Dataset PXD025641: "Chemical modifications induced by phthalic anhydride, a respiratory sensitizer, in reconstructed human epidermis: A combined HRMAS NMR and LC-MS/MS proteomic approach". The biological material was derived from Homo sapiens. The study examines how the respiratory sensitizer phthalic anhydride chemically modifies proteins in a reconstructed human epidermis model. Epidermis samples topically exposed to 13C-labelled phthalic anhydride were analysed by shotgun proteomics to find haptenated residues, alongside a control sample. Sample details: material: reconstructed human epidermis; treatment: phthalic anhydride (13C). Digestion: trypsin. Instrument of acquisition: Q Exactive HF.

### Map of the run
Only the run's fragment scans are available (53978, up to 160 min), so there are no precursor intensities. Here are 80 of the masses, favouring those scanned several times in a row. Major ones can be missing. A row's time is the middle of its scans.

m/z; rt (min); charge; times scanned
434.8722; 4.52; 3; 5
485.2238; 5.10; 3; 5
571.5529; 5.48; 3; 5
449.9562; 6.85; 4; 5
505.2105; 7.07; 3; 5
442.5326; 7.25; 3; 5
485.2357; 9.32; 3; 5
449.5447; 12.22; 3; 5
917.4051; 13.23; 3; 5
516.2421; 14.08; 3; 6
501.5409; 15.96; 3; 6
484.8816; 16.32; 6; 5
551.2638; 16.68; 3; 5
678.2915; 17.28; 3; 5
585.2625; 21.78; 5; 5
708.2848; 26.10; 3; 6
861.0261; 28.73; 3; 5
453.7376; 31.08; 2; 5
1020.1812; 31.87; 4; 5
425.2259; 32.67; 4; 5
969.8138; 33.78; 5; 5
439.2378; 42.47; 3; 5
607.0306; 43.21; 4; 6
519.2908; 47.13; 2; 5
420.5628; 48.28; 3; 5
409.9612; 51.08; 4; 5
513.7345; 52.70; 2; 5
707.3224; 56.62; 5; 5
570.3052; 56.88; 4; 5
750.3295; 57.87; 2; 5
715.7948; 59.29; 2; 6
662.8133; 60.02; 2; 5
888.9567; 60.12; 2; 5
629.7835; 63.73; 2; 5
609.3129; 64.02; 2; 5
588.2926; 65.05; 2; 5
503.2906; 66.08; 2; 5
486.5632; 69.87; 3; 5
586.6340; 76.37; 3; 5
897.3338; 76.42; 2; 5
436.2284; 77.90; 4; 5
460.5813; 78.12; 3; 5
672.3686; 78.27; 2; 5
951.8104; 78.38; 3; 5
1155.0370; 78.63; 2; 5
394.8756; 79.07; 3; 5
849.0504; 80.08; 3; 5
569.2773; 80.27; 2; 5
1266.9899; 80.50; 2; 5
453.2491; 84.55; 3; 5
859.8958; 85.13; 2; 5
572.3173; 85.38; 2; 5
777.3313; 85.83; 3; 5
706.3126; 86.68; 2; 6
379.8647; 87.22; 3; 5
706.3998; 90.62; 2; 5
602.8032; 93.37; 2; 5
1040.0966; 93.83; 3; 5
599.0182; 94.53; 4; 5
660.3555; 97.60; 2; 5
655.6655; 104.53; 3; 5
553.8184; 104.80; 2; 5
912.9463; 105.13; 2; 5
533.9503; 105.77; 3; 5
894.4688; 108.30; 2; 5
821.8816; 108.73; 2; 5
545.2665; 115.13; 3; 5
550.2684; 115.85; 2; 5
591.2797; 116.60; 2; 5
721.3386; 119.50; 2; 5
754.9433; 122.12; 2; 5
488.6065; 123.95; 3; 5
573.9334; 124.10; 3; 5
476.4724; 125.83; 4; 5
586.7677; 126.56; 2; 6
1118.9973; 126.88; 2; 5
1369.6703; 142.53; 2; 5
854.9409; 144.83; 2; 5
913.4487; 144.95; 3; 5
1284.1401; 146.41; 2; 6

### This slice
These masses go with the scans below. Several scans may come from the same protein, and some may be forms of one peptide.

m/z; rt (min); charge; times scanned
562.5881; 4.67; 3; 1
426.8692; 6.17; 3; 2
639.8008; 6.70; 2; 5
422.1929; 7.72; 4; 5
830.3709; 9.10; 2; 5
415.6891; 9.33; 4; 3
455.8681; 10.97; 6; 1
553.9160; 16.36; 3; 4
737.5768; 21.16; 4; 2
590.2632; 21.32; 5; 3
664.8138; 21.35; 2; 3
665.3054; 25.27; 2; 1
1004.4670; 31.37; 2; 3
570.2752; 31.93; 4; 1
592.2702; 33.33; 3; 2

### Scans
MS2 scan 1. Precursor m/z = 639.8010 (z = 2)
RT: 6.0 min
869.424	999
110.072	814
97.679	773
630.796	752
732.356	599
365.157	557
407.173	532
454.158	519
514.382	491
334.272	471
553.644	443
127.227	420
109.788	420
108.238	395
Candidate: QGSHHEQSVNR
P(correct): 60%
From: Filaggrin (FLG, P20930), if the peptide is right
Matched peaks: y6 732.36; y7 869.42; p-H2O++ 630.80; imm H 110.07

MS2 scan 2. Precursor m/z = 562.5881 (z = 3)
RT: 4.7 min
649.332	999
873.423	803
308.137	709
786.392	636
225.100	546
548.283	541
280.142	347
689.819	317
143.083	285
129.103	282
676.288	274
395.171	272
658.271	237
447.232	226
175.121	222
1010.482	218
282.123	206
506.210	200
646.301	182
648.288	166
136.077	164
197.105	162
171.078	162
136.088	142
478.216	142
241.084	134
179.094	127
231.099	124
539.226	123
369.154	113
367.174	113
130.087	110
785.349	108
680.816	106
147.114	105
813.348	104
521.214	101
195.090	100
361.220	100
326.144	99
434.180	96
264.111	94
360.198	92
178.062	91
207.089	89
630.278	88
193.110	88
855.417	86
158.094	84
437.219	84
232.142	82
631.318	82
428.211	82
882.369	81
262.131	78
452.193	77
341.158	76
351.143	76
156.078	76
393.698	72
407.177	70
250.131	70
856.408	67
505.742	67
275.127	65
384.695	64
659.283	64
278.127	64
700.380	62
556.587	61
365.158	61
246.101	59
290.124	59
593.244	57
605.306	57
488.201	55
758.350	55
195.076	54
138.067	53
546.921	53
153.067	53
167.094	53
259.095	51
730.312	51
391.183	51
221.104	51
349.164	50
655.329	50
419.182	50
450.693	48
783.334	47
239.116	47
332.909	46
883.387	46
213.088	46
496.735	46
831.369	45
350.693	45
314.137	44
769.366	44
Candidate: (+26)-SGHSGSHHSHTTSQGR
P(correct): 90%
From: Filaggrin (FLG, P20930)
Matched peaks: y1 175.12; y2 232.14; y3 360.20; y4 447.23; y5 548.28; y6 649.33; y7 786.39; y7++ 393.70; y8 873.42; y8++ 437.22; y9 1010.48; y9++ 505.74; y12++ 646.30; y13++ 689.82; y14++ 758.35; b2 171.08; b3 308.14; b4 395.17; b5 452.19; b6 539.23; b7 676.29; b8 813.35; b8++ 407.18; b9++ 450.69; y1-NH3 158.09; y6-H2O 631.32; y7-NH3 769.37; y7-H2O++ 384.70; y8-H2O 855.42; y8-H2O++ 428.21; y9-H2O++ 496.74; y13-H2O++ 680.82; b2-H2O 153.07; b3-H2O 290.12; b5-H2O 434.18; b6-H2O 521.21; b7-H2O 658.27; b9-H2O 882.37; a2 143.08; a3 280.14; a4 367.17; a7 648.29; a8 785.35; p-H2O+++ 556.59; int(GH-CO) 167.09; int(GH) 195.09; int(HS-CO) 197.11; int(HS-H2O) 207.09; int(HT-H2O) 221.10; int(HS) 225.10; int(HT) 239.12; int(GHS-H2O) 264.11; int(HH) 275.13; int(GHS) 282.12; int(HSGS) 369.15; int(GSHH) 419.18

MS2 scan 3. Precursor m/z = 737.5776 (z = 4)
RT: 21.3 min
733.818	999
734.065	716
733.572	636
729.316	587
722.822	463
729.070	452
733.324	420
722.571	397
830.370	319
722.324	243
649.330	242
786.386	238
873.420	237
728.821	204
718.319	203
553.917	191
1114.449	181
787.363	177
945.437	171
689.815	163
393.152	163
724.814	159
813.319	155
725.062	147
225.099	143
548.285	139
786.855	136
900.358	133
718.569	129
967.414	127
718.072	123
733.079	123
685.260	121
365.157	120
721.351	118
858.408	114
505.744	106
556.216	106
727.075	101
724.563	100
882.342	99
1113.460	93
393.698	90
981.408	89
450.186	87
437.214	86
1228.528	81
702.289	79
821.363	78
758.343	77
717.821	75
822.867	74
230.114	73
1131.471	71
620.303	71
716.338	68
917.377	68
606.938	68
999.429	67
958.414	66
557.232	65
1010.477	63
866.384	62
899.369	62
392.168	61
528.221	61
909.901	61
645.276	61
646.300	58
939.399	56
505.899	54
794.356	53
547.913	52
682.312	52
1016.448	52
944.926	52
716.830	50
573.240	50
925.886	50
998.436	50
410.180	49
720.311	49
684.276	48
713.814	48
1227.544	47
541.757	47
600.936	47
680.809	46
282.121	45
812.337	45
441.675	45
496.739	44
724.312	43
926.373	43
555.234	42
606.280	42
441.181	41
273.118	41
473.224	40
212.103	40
Candidate: QGSHYEQSVDRSGHSGSHHSHTTSQGR picked at isotope +1
P(correct): 90%
Matched peaks: y5 548.29; y6 649.33; y7 786.39; y7++ 393.70; y8 873.42; y8++ 437.21; y9 1010.48; y9++ 505.74; y12++ 646.30; y13++ 689.82; y14++ 758.34; y14+++ 505.90; y15++ 786.86; y16++ 830.37; y16+++ 553.92; b3 273.12; b4 410.18; b5 573.24; b6 702.29; b8 917.38; b9 1016.45; b10 1131.47; y9-H2O++ 496.74; y13-H2O++ 680.81; y16-H2O++ 821.36; b4-H2O 392.17; b4-NH3 393.15; b5-H2O 555.23; b5-NH3 556.22; b6-H2O 684.28; b6-NH3 685.26; b7-H2O 812.34; b7-NH3 813.32; b8-H2O 899.37; b8-NH3 900.36; b8-H2O++ 450.19; b9-H2O 998.44; b10-H2O 1113.46; b10-NH3 1114.45; b10-H2O++ 557.23; p-NH3++++ 733.08; int(GSH) 282.12; p-NH3++++ M+1 733.32; p-NH3++++ M+2 733.57; p-NH3++++ M+3 733.82; y15++ M+1 787.36

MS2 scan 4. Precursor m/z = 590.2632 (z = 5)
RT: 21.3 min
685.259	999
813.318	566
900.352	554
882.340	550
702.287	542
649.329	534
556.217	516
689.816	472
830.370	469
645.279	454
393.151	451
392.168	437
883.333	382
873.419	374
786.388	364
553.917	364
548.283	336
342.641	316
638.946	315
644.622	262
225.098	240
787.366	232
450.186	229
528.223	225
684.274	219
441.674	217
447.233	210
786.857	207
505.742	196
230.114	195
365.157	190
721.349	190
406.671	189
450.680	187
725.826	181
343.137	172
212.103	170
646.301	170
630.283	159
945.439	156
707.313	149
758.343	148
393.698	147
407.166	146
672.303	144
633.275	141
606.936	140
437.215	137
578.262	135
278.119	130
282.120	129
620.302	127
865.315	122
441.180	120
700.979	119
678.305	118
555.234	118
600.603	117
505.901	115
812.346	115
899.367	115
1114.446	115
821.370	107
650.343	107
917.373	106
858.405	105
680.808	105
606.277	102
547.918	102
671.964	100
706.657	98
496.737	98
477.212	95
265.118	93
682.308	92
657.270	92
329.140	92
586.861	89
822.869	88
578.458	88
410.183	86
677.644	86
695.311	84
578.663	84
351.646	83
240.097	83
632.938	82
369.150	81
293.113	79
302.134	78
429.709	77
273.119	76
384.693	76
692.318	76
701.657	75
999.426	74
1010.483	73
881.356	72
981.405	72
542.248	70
Candidate: QGSHYEQSVDRSGHSGSHHSHTTSQGR picked at isotope +1
P(correct): 90%
Matched peaks: y4 447.23; y5 548.28; y6 649.33; y7 786.39; y7++ 393.70; y8 873.42; y8++ 437.22; y9 1010.48; y9++ 505.74; y12++ 646.30; y13++ 689.82; y14++ 758.34; y14+++ 505.90; y15++ 786.86; y16++ 830.37; y16+++ 553.92; b3 273.12; b4 410.18; b6 702.29; b6++ 351.65; b8 917.37; b17+++ 600.60; y7-H2O++ 384.69; y9-H2O++ 496.74; y13-H2O++ 680.81; y16-H2O++ 821.37; b4-H2O 392.17; b4-NH3 393.15; b5-H2O 555.23; b5-NH3 556.22; b5-H2O++ 278.12; b6-H2O 684.27; b6-NH3 685.26; b6-H2O++ 342.64; b6-NH3++ 343.14; b7-H2O 812.35; b7-NH3 813.32; b7-H2O++ 406.67; b7-NH3++ 407.17; b8-H2O 899.37; b8-NH3 900.35; b8-H2O++ 450.19; b8-NH3++ 450.68; b9-NH3 999.43; b10-NH3 1114.45; b13-H2O++ 707.31; int(SH) 225.10; int(YE-CO) 265.12; int(GSH) 282.12; int(YE) 293.11; int(SVD) 302.13; int(SGHS) 369.15

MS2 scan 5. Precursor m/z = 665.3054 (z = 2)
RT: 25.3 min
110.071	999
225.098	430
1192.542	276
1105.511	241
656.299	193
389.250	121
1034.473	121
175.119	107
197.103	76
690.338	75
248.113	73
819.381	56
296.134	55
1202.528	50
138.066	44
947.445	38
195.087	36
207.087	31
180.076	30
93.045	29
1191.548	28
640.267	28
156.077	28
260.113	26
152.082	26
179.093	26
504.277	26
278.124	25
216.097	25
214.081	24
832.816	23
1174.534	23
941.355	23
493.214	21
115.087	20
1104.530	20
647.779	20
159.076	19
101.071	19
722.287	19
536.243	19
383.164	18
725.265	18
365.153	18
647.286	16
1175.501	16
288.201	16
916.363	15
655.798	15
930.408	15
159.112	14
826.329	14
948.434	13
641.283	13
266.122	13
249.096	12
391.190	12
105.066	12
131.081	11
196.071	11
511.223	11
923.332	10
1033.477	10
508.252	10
Candidate: HSASQEGQ(deam)DTIR
P(correct): 98%
From: Filaggrin (FLG, P20930)
Matched peaks: y1 175.12; y2 288.20; y3 389.25; y4 504.28; y6 690.34; y7 819.38; y8 947.45; y9 1034.47; y10 1105.51; y11 1192.54; b2 225.10; b3 296.13; b4 383.16; b5 511.22; b6 640.27; b8 826.33; b9 941.36; y8-NH3 930.41; y11-H2O 1174.53; b2-H2O 207.09; b3-H2O 278.12; b4-H2O 365.15; b5-H2O 493.21; a2 197.10; p-H2O++ 656.30; int(SA-CO) 131.08; int(SA) 159.08; int(SQ) 216.10; imm Q 101.07; imm H 110.07

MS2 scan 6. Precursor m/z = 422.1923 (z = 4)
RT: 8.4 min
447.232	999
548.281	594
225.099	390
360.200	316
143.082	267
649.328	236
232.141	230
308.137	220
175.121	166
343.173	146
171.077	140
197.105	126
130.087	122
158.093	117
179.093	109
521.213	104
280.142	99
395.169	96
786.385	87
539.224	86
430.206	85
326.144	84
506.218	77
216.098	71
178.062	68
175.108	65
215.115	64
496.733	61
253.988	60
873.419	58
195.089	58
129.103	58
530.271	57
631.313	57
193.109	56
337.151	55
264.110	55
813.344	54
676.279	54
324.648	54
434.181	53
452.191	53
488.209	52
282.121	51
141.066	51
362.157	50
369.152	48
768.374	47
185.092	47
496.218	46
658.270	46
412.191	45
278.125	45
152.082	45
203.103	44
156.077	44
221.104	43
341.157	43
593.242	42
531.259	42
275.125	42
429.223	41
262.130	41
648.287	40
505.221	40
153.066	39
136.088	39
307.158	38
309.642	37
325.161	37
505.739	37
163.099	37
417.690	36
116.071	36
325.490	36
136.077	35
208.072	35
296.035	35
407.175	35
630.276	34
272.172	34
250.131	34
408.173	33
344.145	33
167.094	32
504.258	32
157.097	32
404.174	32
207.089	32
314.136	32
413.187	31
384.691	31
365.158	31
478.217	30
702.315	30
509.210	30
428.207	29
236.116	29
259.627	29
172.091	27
The same neutral mass as scan 2, in a different charge state, but 4 min later. Recurring here: that scan's y2, y3, y4, y5, y6, y7, y8 and y9++.
Candidate: (+26)-SGHSGSHHSHTTSQGR
P(correct): 90%
From: Filaggrin (FLG, P20930)
Matched peaks: y1 175.12; y2 232.14; y3 360.20; y4 447.23; y5 548.28; y6 649.33; y7 786.39; y8 873.42; y9++ 505.74; y11+++ 412.19; b2 171.08; b3 308.14; b4 395.17; b5 452.19; b6 539.22; b7 676.28; b8 813.34; b8++ 407.18; y1-NH3 158.09; y2-NH3 215.12; y3-NH3 343.17; y3-NH3++ 172.09; y4-H2O 429.22; y4-NH3 430.21; y5-H2O 530.27; y5-NH3 531.26; y6-H2O 631.31; y7-H2O 768.37; y7-H2O++ 384.69; y8-H2O++ 428.21; y9-H2O++ 496.73; b2-H2O 153.07; b5-H2O 434.18; b6-H2O 521.21; b7-H2O 658.27; a2 143.08; a3 280.14; a7 648.29; p-H2O++++ 417.69; int(GH-CO) 167.09; int(TT-CO) 175.11; int(TT-H2O) 185.09; int(GH) 195.09; int(HS-CO) 197.11; int(TT) 203.10; int(HS-H2O) 207.09; int(SQ) 216.10; int(HS) 225.10; int(GHS-H2O) 264.11; int(HH) 275.13; int(GHS) 282.12; int(SHH-H2O) 344.15; int(SHH) 362.16; int(HSGS) 369.15

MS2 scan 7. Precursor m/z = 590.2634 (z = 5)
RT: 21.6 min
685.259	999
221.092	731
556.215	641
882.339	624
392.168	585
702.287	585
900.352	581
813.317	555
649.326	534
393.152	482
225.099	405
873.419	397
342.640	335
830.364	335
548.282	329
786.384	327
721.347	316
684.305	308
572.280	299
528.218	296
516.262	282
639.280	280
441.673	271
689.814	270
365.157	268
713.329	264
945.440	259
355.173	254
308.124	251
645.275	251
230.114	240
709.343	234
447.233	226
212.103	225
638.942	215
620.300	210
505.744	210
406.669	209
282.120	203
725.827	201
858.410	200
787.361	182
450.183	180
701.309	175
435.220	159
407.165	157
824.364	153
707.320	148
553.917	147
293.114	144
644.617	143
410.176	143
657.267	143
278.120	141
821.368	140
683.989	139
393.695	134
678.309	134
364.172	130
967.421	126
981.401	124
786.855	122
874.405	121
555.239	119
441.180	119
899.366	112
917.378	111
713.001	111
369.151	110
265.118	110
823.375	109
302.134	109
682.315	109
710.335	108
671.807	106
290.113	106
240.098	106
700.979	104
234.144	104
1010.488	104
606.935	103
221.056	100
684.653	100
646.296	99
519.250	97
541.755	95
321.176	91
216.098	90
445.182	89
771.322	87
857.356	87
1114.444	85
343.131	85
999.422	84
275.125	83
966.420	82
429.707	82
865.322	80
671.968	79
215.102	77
Candidate: QGSHYEQSVDRSGHSGSHHSHTTSQGR picked at isotope +1
P(correct): 90%
Matched peaks: y4 447.23; y5 548.28; y6 649.33; y7 786.38; y7++ 393.70; y8 873.42; y9 1010.49; y9++ 505.74; y12++ 646.30; y13++ 689.81; y15++ 786.86; y16++ 830.36; y16+++ 553.92; b4 410.18; b6 702.29; b8 917.38; y16-H2O++ 821.37; b4-H2O 392.17; b4-NH3 393.15; b5-H2O 555.24; b5-NH3 556.22; b5-H2O++ 278.12; b6-NH3 685.26; b6-H2O++ 342.64; b6-NH3++ 343.13; b7-NH3 813.32; b7-H2O++ 406.67; b7-NH3++ 407.17; b8-H2O 899.37; b8-NH3 900.35; b8-H2O++ 450.18; b9-NH3 999.42; b10-NH3 1114.44; b13-H2O++ 707.32; int(VD) 215.10; int(QS) 216.10; int(SH) 225.10; int(YE-CO) 265.12; int(HH) 275.13; int(GSH) 282.12; int(YE) 293.11; int(SVD) 302.13; int(SGHS) 369.15; int(GSHY) 445.18; y15++ M+1 787.36

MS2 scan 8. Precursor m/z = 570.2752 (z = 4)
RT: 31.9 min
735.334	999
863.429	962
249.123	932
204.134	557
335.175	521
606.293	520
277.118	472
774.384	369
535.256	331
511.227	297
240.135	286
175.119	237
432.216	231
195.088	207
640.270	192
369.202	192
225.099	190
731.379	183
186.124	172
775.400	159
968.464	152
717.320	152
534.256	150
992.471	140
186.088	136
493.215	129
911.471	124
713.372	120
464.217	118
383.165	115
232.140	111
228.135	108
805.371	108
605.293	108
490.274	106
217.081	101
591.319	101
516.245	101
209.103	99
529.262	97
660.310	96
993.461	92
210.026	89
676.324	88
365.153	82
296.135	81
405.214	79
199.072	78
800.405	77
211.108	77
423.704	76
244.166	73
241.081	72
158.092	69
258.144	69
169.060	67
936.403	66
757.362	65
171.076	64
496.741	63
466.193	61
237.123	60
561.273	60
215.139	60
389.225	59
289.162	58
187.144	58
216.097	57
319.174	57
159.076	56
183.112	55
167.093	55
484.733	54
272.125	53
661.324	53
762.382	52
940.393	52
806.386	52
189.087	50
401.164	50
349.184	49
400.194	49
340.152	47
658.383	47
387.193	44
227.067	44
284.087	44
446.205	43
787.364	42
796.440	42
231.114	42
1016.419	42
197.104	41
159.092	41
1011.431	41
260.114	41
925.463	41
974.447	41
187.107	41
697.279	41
Candidate: HSASQEGQDTIRGHPGSSRGGR picked at isotope +1
P(correct): 85%
From: Filaggrin (FLG, P20930)
Matched peaks: y1 175.12; y2 232.14; y3 289.16; y19+++ 661.32; b2 225.10; b3 296.14; b4 383.17; b5 511.23; b6 640.27; y1-NH3 158.09; b4-H2O 365.15; b5-H2O 493.22; a2 197.10

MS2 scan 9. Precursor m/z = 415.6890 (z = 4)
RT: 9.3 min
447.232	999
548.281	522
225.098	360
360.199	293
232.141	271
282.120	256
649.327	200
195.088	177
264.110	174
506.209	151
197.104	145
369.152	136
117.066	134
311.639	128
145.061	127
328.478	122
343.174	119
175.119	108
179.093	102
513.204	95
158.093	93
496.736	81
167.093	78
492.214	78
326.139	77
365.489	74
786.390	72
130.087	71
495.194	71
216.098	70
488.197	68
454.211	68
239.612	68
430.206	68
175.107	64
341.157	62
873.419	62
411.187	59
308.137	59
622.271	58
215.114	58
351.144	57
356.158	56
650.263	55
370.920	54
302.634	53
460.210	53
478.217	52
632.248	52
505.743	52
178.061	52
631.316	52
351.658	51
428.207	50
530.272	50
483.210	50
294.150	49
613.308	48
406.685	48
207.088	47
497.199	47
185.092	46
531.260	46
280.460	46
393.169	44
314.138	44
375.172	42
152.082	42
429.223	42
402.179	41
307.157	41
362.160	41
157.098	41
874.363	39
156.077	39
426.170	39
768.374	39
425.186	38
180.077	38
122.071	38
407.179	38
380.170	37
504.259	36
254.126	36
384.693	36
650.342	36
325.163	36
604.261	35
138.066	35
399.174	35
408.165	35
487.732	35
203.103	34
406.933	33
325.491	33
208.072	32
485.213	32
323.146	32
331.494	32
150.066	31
Relative to scan 6, this peptide measures about 26.01 Da lighter. Recurring here: that scan's y2, y3, y4, y5, y6, y7, y8 and y9++. Shifted by that mass: scan 6's b2 to 145.06, b3 to 282.12, b4 to 369.15, b5 to 426.17, b6 to 513.20.
Candidate: SGHSGSHHSHTTSQGR
P(correct): 99%
From: Filaggrin (FLG, P20930)
Matched peaks: y1 175.12; y2 232.14; y3 360.20; y4 447.23; y5 548.28; y6 649.33; y6++ 325.16; y7 786.39; y8 873.42; y9++ 505.74; y13+++ 460.21; b2 145.06; b3 282.12; b4 369.15; b5 426.17; b6 513.20; b7 650.26; b9 874.36; b10++ 506.21; y1-NH3 158.09; y2-NH3 215.11; y3-NH3 343.17; y4-H2O 429.22; y4-NH3 430.21; y5-H2O 530.27; y6-H2O 631.32; y7-H2O 768.37; y7-H2O++ 384.69; y8-H2O++ 428.21; y9-H2O++ 496.74; b3-H2O 264.11; b4-H2O 351.14; b5-H2O 408.17; b6-H2O 495.19; b7-H2O 632.25; a2 117.07; a3 254.13; a4 341.16; a6 485.21; a7 622.27; p-H2O++++ 411.19; int(GH-CO) 167.09; int(TT-CO) 175.11; int(TT-H2O) 185.09; int(GH) 195.09; int(HS-CO) 197.10; int(TT) 203.10; int(HS-H2O) 207.09; int(SQ) 216.10; int(HS) 225.10; int(SHH) 362.16

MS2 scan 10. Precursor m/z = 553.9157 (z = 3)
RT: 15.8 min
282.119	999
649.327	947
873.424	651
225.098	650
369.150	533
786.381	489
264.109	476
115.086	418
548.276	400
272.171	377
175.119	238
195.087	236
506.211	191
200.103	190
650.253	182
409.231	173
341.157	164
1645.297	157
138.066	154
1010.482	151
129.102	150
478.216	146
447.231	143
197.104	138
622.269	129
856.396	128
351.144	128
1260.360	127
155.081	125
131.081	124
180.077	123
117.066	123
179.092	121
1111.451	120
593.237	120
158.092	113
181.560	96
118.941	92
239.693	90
Same neutral mass as scan 9, at another charge, but 6 min later. Shared peaks include scan 9's b7, b10++, y1, y4, y5, y6, y7 and y8.
Candidate: SGHSGSHHSHTTSQGR
P(correct): 99%
From: Filaggrin (FLG, P20930)
Matched peaks: y1 175.12; y4 447.23; y5 548.28; y6 649.33; y7 786.38; y8 873.42; y9 1010.48; b3 282.12; b4 369.15; b7 650.25; b10++ 506.21; y1-NH3 158.09; y8-NH3 856.40; b3-H2O 264.11; b4-H2O 351.14; a2 117.07; a4 341.16; a7 622.27; int(GH) 195.09; int(HS-CO) 197.10; int(HS) 225.10

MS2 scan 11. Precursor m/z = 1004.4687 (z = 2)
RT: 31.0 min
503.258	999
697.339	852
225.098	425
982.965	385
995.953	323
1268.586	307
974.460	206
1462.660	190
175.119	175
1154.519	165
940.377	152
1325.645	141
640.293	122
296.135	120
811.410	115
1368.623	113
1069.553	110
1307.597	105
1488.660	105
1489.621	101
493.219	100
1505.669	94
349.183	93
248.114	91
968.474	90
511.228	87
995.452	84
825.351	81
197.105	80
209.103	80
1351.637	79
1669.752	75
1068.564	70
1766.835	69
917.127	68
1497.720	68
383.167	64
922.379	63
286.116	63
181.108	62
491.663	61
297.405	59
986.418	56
Relative to scan 5, this peptide measures about 678.33 Da heavier. The peaks in common include that scan's b2, b3, b4, b5 and y1. Moved by the same mass: that scan's y7 to 1497.72 (y14 here).
Candidate: HSASQEGQDTIR(cit)GHPGSSR
P(correct): 90%
From: Filaggrin (FLG, P20930)
Matched peaks: y1 175.12; y3 349.18; y5 503.26; y7 697.34; y10 1068.56; y14 1497.72; b2 225.10; b3 296.14; b4 383.17; b5 511.23; b8 825.35; b9 940.38; b11 1154.52; b13 1368.62; b14 1505.67; y13-NH3 1351.64; b5-H2O 493.22; b14-NH3 1488.66; a2 197.11; p-H2O++ 995.45; p-NH3++ 995.95

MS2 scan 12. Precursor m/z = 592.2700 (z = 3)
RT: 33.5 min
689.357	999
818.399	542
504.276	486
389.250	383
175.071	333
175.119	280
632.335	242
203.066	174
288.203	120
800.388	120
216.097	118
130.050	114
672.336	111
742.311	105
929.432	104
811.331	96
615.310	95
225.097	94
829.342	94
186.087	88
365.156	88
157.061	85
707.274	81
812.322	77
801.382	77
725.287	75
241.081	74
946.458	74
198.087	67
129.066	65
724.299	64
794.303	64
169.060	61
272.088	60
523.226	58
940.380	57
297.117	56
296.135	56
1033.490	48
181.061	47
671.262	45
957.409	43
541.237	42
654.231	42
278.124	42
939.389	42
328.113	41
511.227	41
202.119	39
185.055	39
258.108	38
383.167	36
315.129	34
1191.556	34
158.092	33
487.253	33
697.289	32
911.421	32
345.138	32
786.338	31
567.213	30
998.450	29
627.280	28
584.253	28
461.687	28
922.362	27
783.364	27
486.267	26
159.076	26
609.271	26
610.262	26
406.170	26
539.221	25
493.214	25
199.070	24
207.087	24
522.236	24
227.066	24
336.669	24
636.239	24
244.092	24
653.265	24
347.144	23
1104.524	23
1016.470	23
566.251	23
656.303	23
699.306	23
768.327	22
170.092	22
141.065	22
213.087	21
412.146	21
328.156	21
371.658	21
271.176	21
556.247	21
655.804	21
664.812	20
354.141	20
Compared with scan 5, the neutral mass is about 445.19 Da heavier. Shared peaks include that scan's y1, y2, y3 and y4.
Candidate: DSSR(cit)HSASQEGQDTIR
P(correct): 90%
From: Filaggrin (FLG, P20930)
Matched peaks: y1 175.12; y2 288.20; y3 389.25; y4 504.28; y5 632.34; y6 689.36; y7 818.40; y8 946.46; y9 1033.49; y10 1104.52; y11 1191.56; y12++ 664.81; b2 203.07; b7 742.31; b7++ 371.66; b8 829.34; b9 957.41; y1-NH3 158.09; y2-NH3 271.18; y4-H2O 486.27; y4-NH3 487.25; y5-NH3 615.31; y6-NH3 672.34; y6-NH3++ 336.67; y7-H2O 800.39; y8-NH3 929.43; y9-NH3 1016.47; y12-H2O++ 655.80; y12-NH3++ 656.30; b2-H2O 185.06; b3-H2O 272.09; b5-NH3 567.21; b6-H2O 653.27; b7-H2O 724.30; b7-NH3 725.29; b8-H2O 811.33; b8-NH3 812.32; b8-H2O++ 406.17; b9-H2O 939.39; b9-NH3 940.38; a2 175.07; int(SA-H2O) 141.07; int(SA) 159.08; int(GQ) 186.09; int(SQ-H2O) 198.09; int(HS-H2O) 207.09; int(SQ) 216.10; int(HS) 225.10; int(QD) 244.09; int(QE) 258.11; int(HSA-H2O) 278.12; int(HSA) 296.14; int(QEG-H2O) 297.12; int(QEG) 315.13; int(SQE) 345.14; int(HSAS) 383.17

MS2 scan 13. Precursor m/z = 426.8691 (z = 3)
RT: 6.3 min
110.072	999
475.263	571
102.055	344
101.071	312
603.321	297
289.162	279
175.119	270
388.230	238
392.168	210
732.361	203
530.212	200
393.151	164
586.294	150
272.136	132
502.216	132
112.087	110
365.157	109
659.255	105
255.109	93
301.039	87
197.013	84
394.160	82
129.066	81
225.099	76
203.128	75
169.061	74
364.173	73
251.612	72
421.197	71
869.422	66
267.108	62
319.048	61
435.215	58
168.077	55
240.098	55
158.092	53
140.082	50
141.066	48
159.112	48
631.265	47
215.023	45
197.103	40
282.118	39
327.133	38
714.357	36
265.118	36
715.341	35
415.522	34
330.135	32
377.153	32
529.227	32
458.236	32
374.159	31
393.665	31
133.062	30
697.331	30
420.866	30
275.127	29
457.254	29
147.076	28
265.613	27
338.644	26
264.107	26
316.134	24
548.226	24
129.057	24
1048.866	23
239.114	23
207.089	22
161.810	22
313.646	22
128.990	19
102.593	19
Candidate: QGSHHEQSVNR
P(correct): 99%
From: Filaggrin (FLG, P20930)
Matched peaks: y1 175.12; y2 289.16; y3 388.23; y4 475.26; y5 603.32; y6 732.36; y7 869.42; y7++ 435.22; b6++ 338.64; y2-NH3 272.14; y4-H2O 457.25; y4-NH3 458.24; y5-NH3 586.29; y6-H2O 714.36; y6-NH3 715.34; b2-H2O 168.08; b2-NH3 169.06; b3-H2O 255.11; b4-H2O 392.17; b4-NH3 393.15; b5-H2O 529.23; b5-NH3 530.21; b5-H2O++ 265.12; b6-NH3 659.26; b7-H2O++ 393.67; b7-NH3++ 394.16; a1 101.07; a2 158.09; p-H2O+++ 420.87; p-NH3+++ 421.20; int(SH-CO) 197.10; int(SH-H2O) 207.09; int(SH) 225.10; int(HE-CO) 239.11; int(GSH-H2O) 264.11; int(HE) 267.11; int(HH) 275.13; int(GSH) 282.12; imm E 102.06; imm H 110.07; imm R-NH3 112.09

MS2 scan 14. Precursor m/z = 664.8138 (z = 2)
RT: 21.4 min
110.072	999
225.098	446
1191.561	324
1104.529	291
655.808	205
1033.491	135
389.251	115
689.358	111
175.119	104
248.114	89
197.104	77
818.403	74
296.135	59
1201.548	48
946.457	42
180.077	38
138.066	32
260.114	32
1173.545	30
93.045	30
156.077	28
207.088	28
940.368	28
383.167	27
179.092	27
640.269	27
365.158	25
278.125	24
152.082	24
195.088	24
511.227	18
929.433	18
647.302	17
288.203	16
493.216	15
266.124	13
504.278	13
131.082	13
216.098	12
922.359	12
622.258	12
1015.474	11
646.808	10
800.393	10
Compared with scan 5, the neutral mass is about 0.98 Da lighter. The peaks in common include scan 5's b3, b4, b5, b6, y1, y2, y3 and y4. Shifted by that mass: scan 5's b9 to 940.37, y6 to 689.36, y7 to 818.40, y8 to 946.46, y9 to 1033.49.
Candidate: HSASQEGQDTIR
P(correct): 99%
From: Filaggrin (FLG, P20930)
Matched peaks: y1 175.12; y2 288.20; y3 389.25; y4 504.28; y6 689.36; y7 818.40; y8 946.46; y9 1033.49; y10 1104.53; y11 1191.56; b2 225.10; b3 296.14; b4 383.17; b5 511.23; b6 640.27; b9 940.37; y7-H2O 800.39; y8-NH3 929.43; y9-H2O 1015.47; y11-H2O 1173.55; b2-H2O 207.09; b3-H2O 278.13; b4-H2O 365.16; b5-H2O 493.22; b6-H2O 622.26; b9-H2O 922.36; a2 197.10; p-H2O++ 655.81; int(SQ) 216.10; imm H 110.07

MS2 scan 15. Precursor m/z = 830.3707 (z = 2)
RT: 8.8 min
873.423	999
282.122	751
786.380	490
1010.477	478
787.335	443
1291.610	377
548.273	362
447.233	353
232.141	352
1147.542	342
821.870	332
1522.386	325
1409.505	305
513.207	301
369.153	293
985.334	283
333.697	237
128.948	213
Same neutral mass as scan 9, in a different charge state. Recurring here: that scan's b3, b4, b6, y2, y4, y7 and y8.
Candidate: SGHSGSHHSHTTSQGR
P(correct): 99%
From: Filaggrin (FLG, P20930)
Matched peaks: y2 232.14; y4 447.23; y7 786.38; y8 873.42; y9 1010.48; y10 1147.54; y12 1291.61; b3 282.12; b4 369.15; b6 513.21; b8 787.34; p-NH3++ 821.87

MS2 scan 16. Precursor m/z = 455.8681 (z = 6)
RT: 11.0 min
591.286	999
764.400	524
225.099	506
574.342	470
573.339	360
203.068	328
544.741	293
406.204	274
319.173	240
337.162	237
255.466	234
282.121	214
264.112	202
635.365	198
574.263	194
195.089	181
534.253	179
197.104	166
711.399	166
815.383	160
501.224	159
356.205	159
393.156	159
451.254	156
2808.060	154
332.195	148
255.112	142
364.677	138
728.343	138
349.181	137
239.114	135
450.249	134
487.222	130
Candidate: SGHSGSHHSHTTSQ(deam)GRSDASHGQSGSR
P(correct): 55%
Could also be: SGHSGSHHSHTTSQGRSDASHGQSGSR picked at isotope +1 [35%]
The extra dalton could be deamidation or an isotope peak.
From: Filaggrin (FLG, P20930)
Matched peaks (first sequence): y3 319.17; y4 406.20; y6 591.29; y7 728.34; y7++ 364.68; y8 815.38; y10++ 501.22; y11++ 544.74; b3 282.12; y4-NH3++ 195.09; y6-NH3 574.26; b3-H2O 264.11; int(HS-CO) 197.10; int(SD) 203.07; int(HS) 225.10; int(HT) 239.11

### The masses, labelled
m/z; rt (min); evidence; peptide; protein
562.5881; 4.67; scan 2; (+26)-SGHSGSHHSHTTSQGR; FLG
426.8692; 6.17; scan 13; QGSHHEQSVNR; FLG
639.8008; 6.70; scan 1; QGSHHEQSVNR (uncertain); FLG, if the peptide is right
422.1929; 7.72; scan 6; (+26)-SGHSGSHHSHTTSQGR; FLG
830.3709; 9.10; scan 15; SGHSGSHHSHTTSQGR; FLG
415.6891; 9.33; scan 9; SGHSGSHHSHTTSQGR; FLG
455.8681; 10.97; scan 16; SGHSGSHHSHTTSQ(deam)GRSDASHGQSGSR (uncertain); FLG
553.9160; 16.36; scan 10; SGHSGSHHSHTTSQGR; FLG
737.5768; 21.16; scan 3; QGSHYEQSVDRSGHSGSHHSHTTSQGR picked at isotope +1; -
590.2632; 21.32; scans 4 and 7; QGSHYEQSVDRSGHSGSHHSHTTSQGR picked at isotope +1; -
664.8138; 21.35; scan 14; HSASQEGQDTIR; FLG
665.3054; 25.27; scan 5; HSASQEGQ(deam)DTIR; FLG
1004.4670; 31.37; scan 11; HSASQEGQDTIR(cit)GHPGSSR; FLG
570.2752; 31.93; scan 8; HSASQEGQDTIRGHPGSSRGGR picked at isotope +1; FLG
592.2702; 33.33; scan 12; DSSR(cit)HSASQEGQDTIR; FLG

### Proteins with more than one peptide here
- Scans 2, 5, 6, 8, 9, 10, 11, 12, 13, 14, 15 and 16: 7 peptides of Filaggrin (FLG, P20930). These scans cover residues 502-565 of its 4061 residues. Scan 1 may belong here too.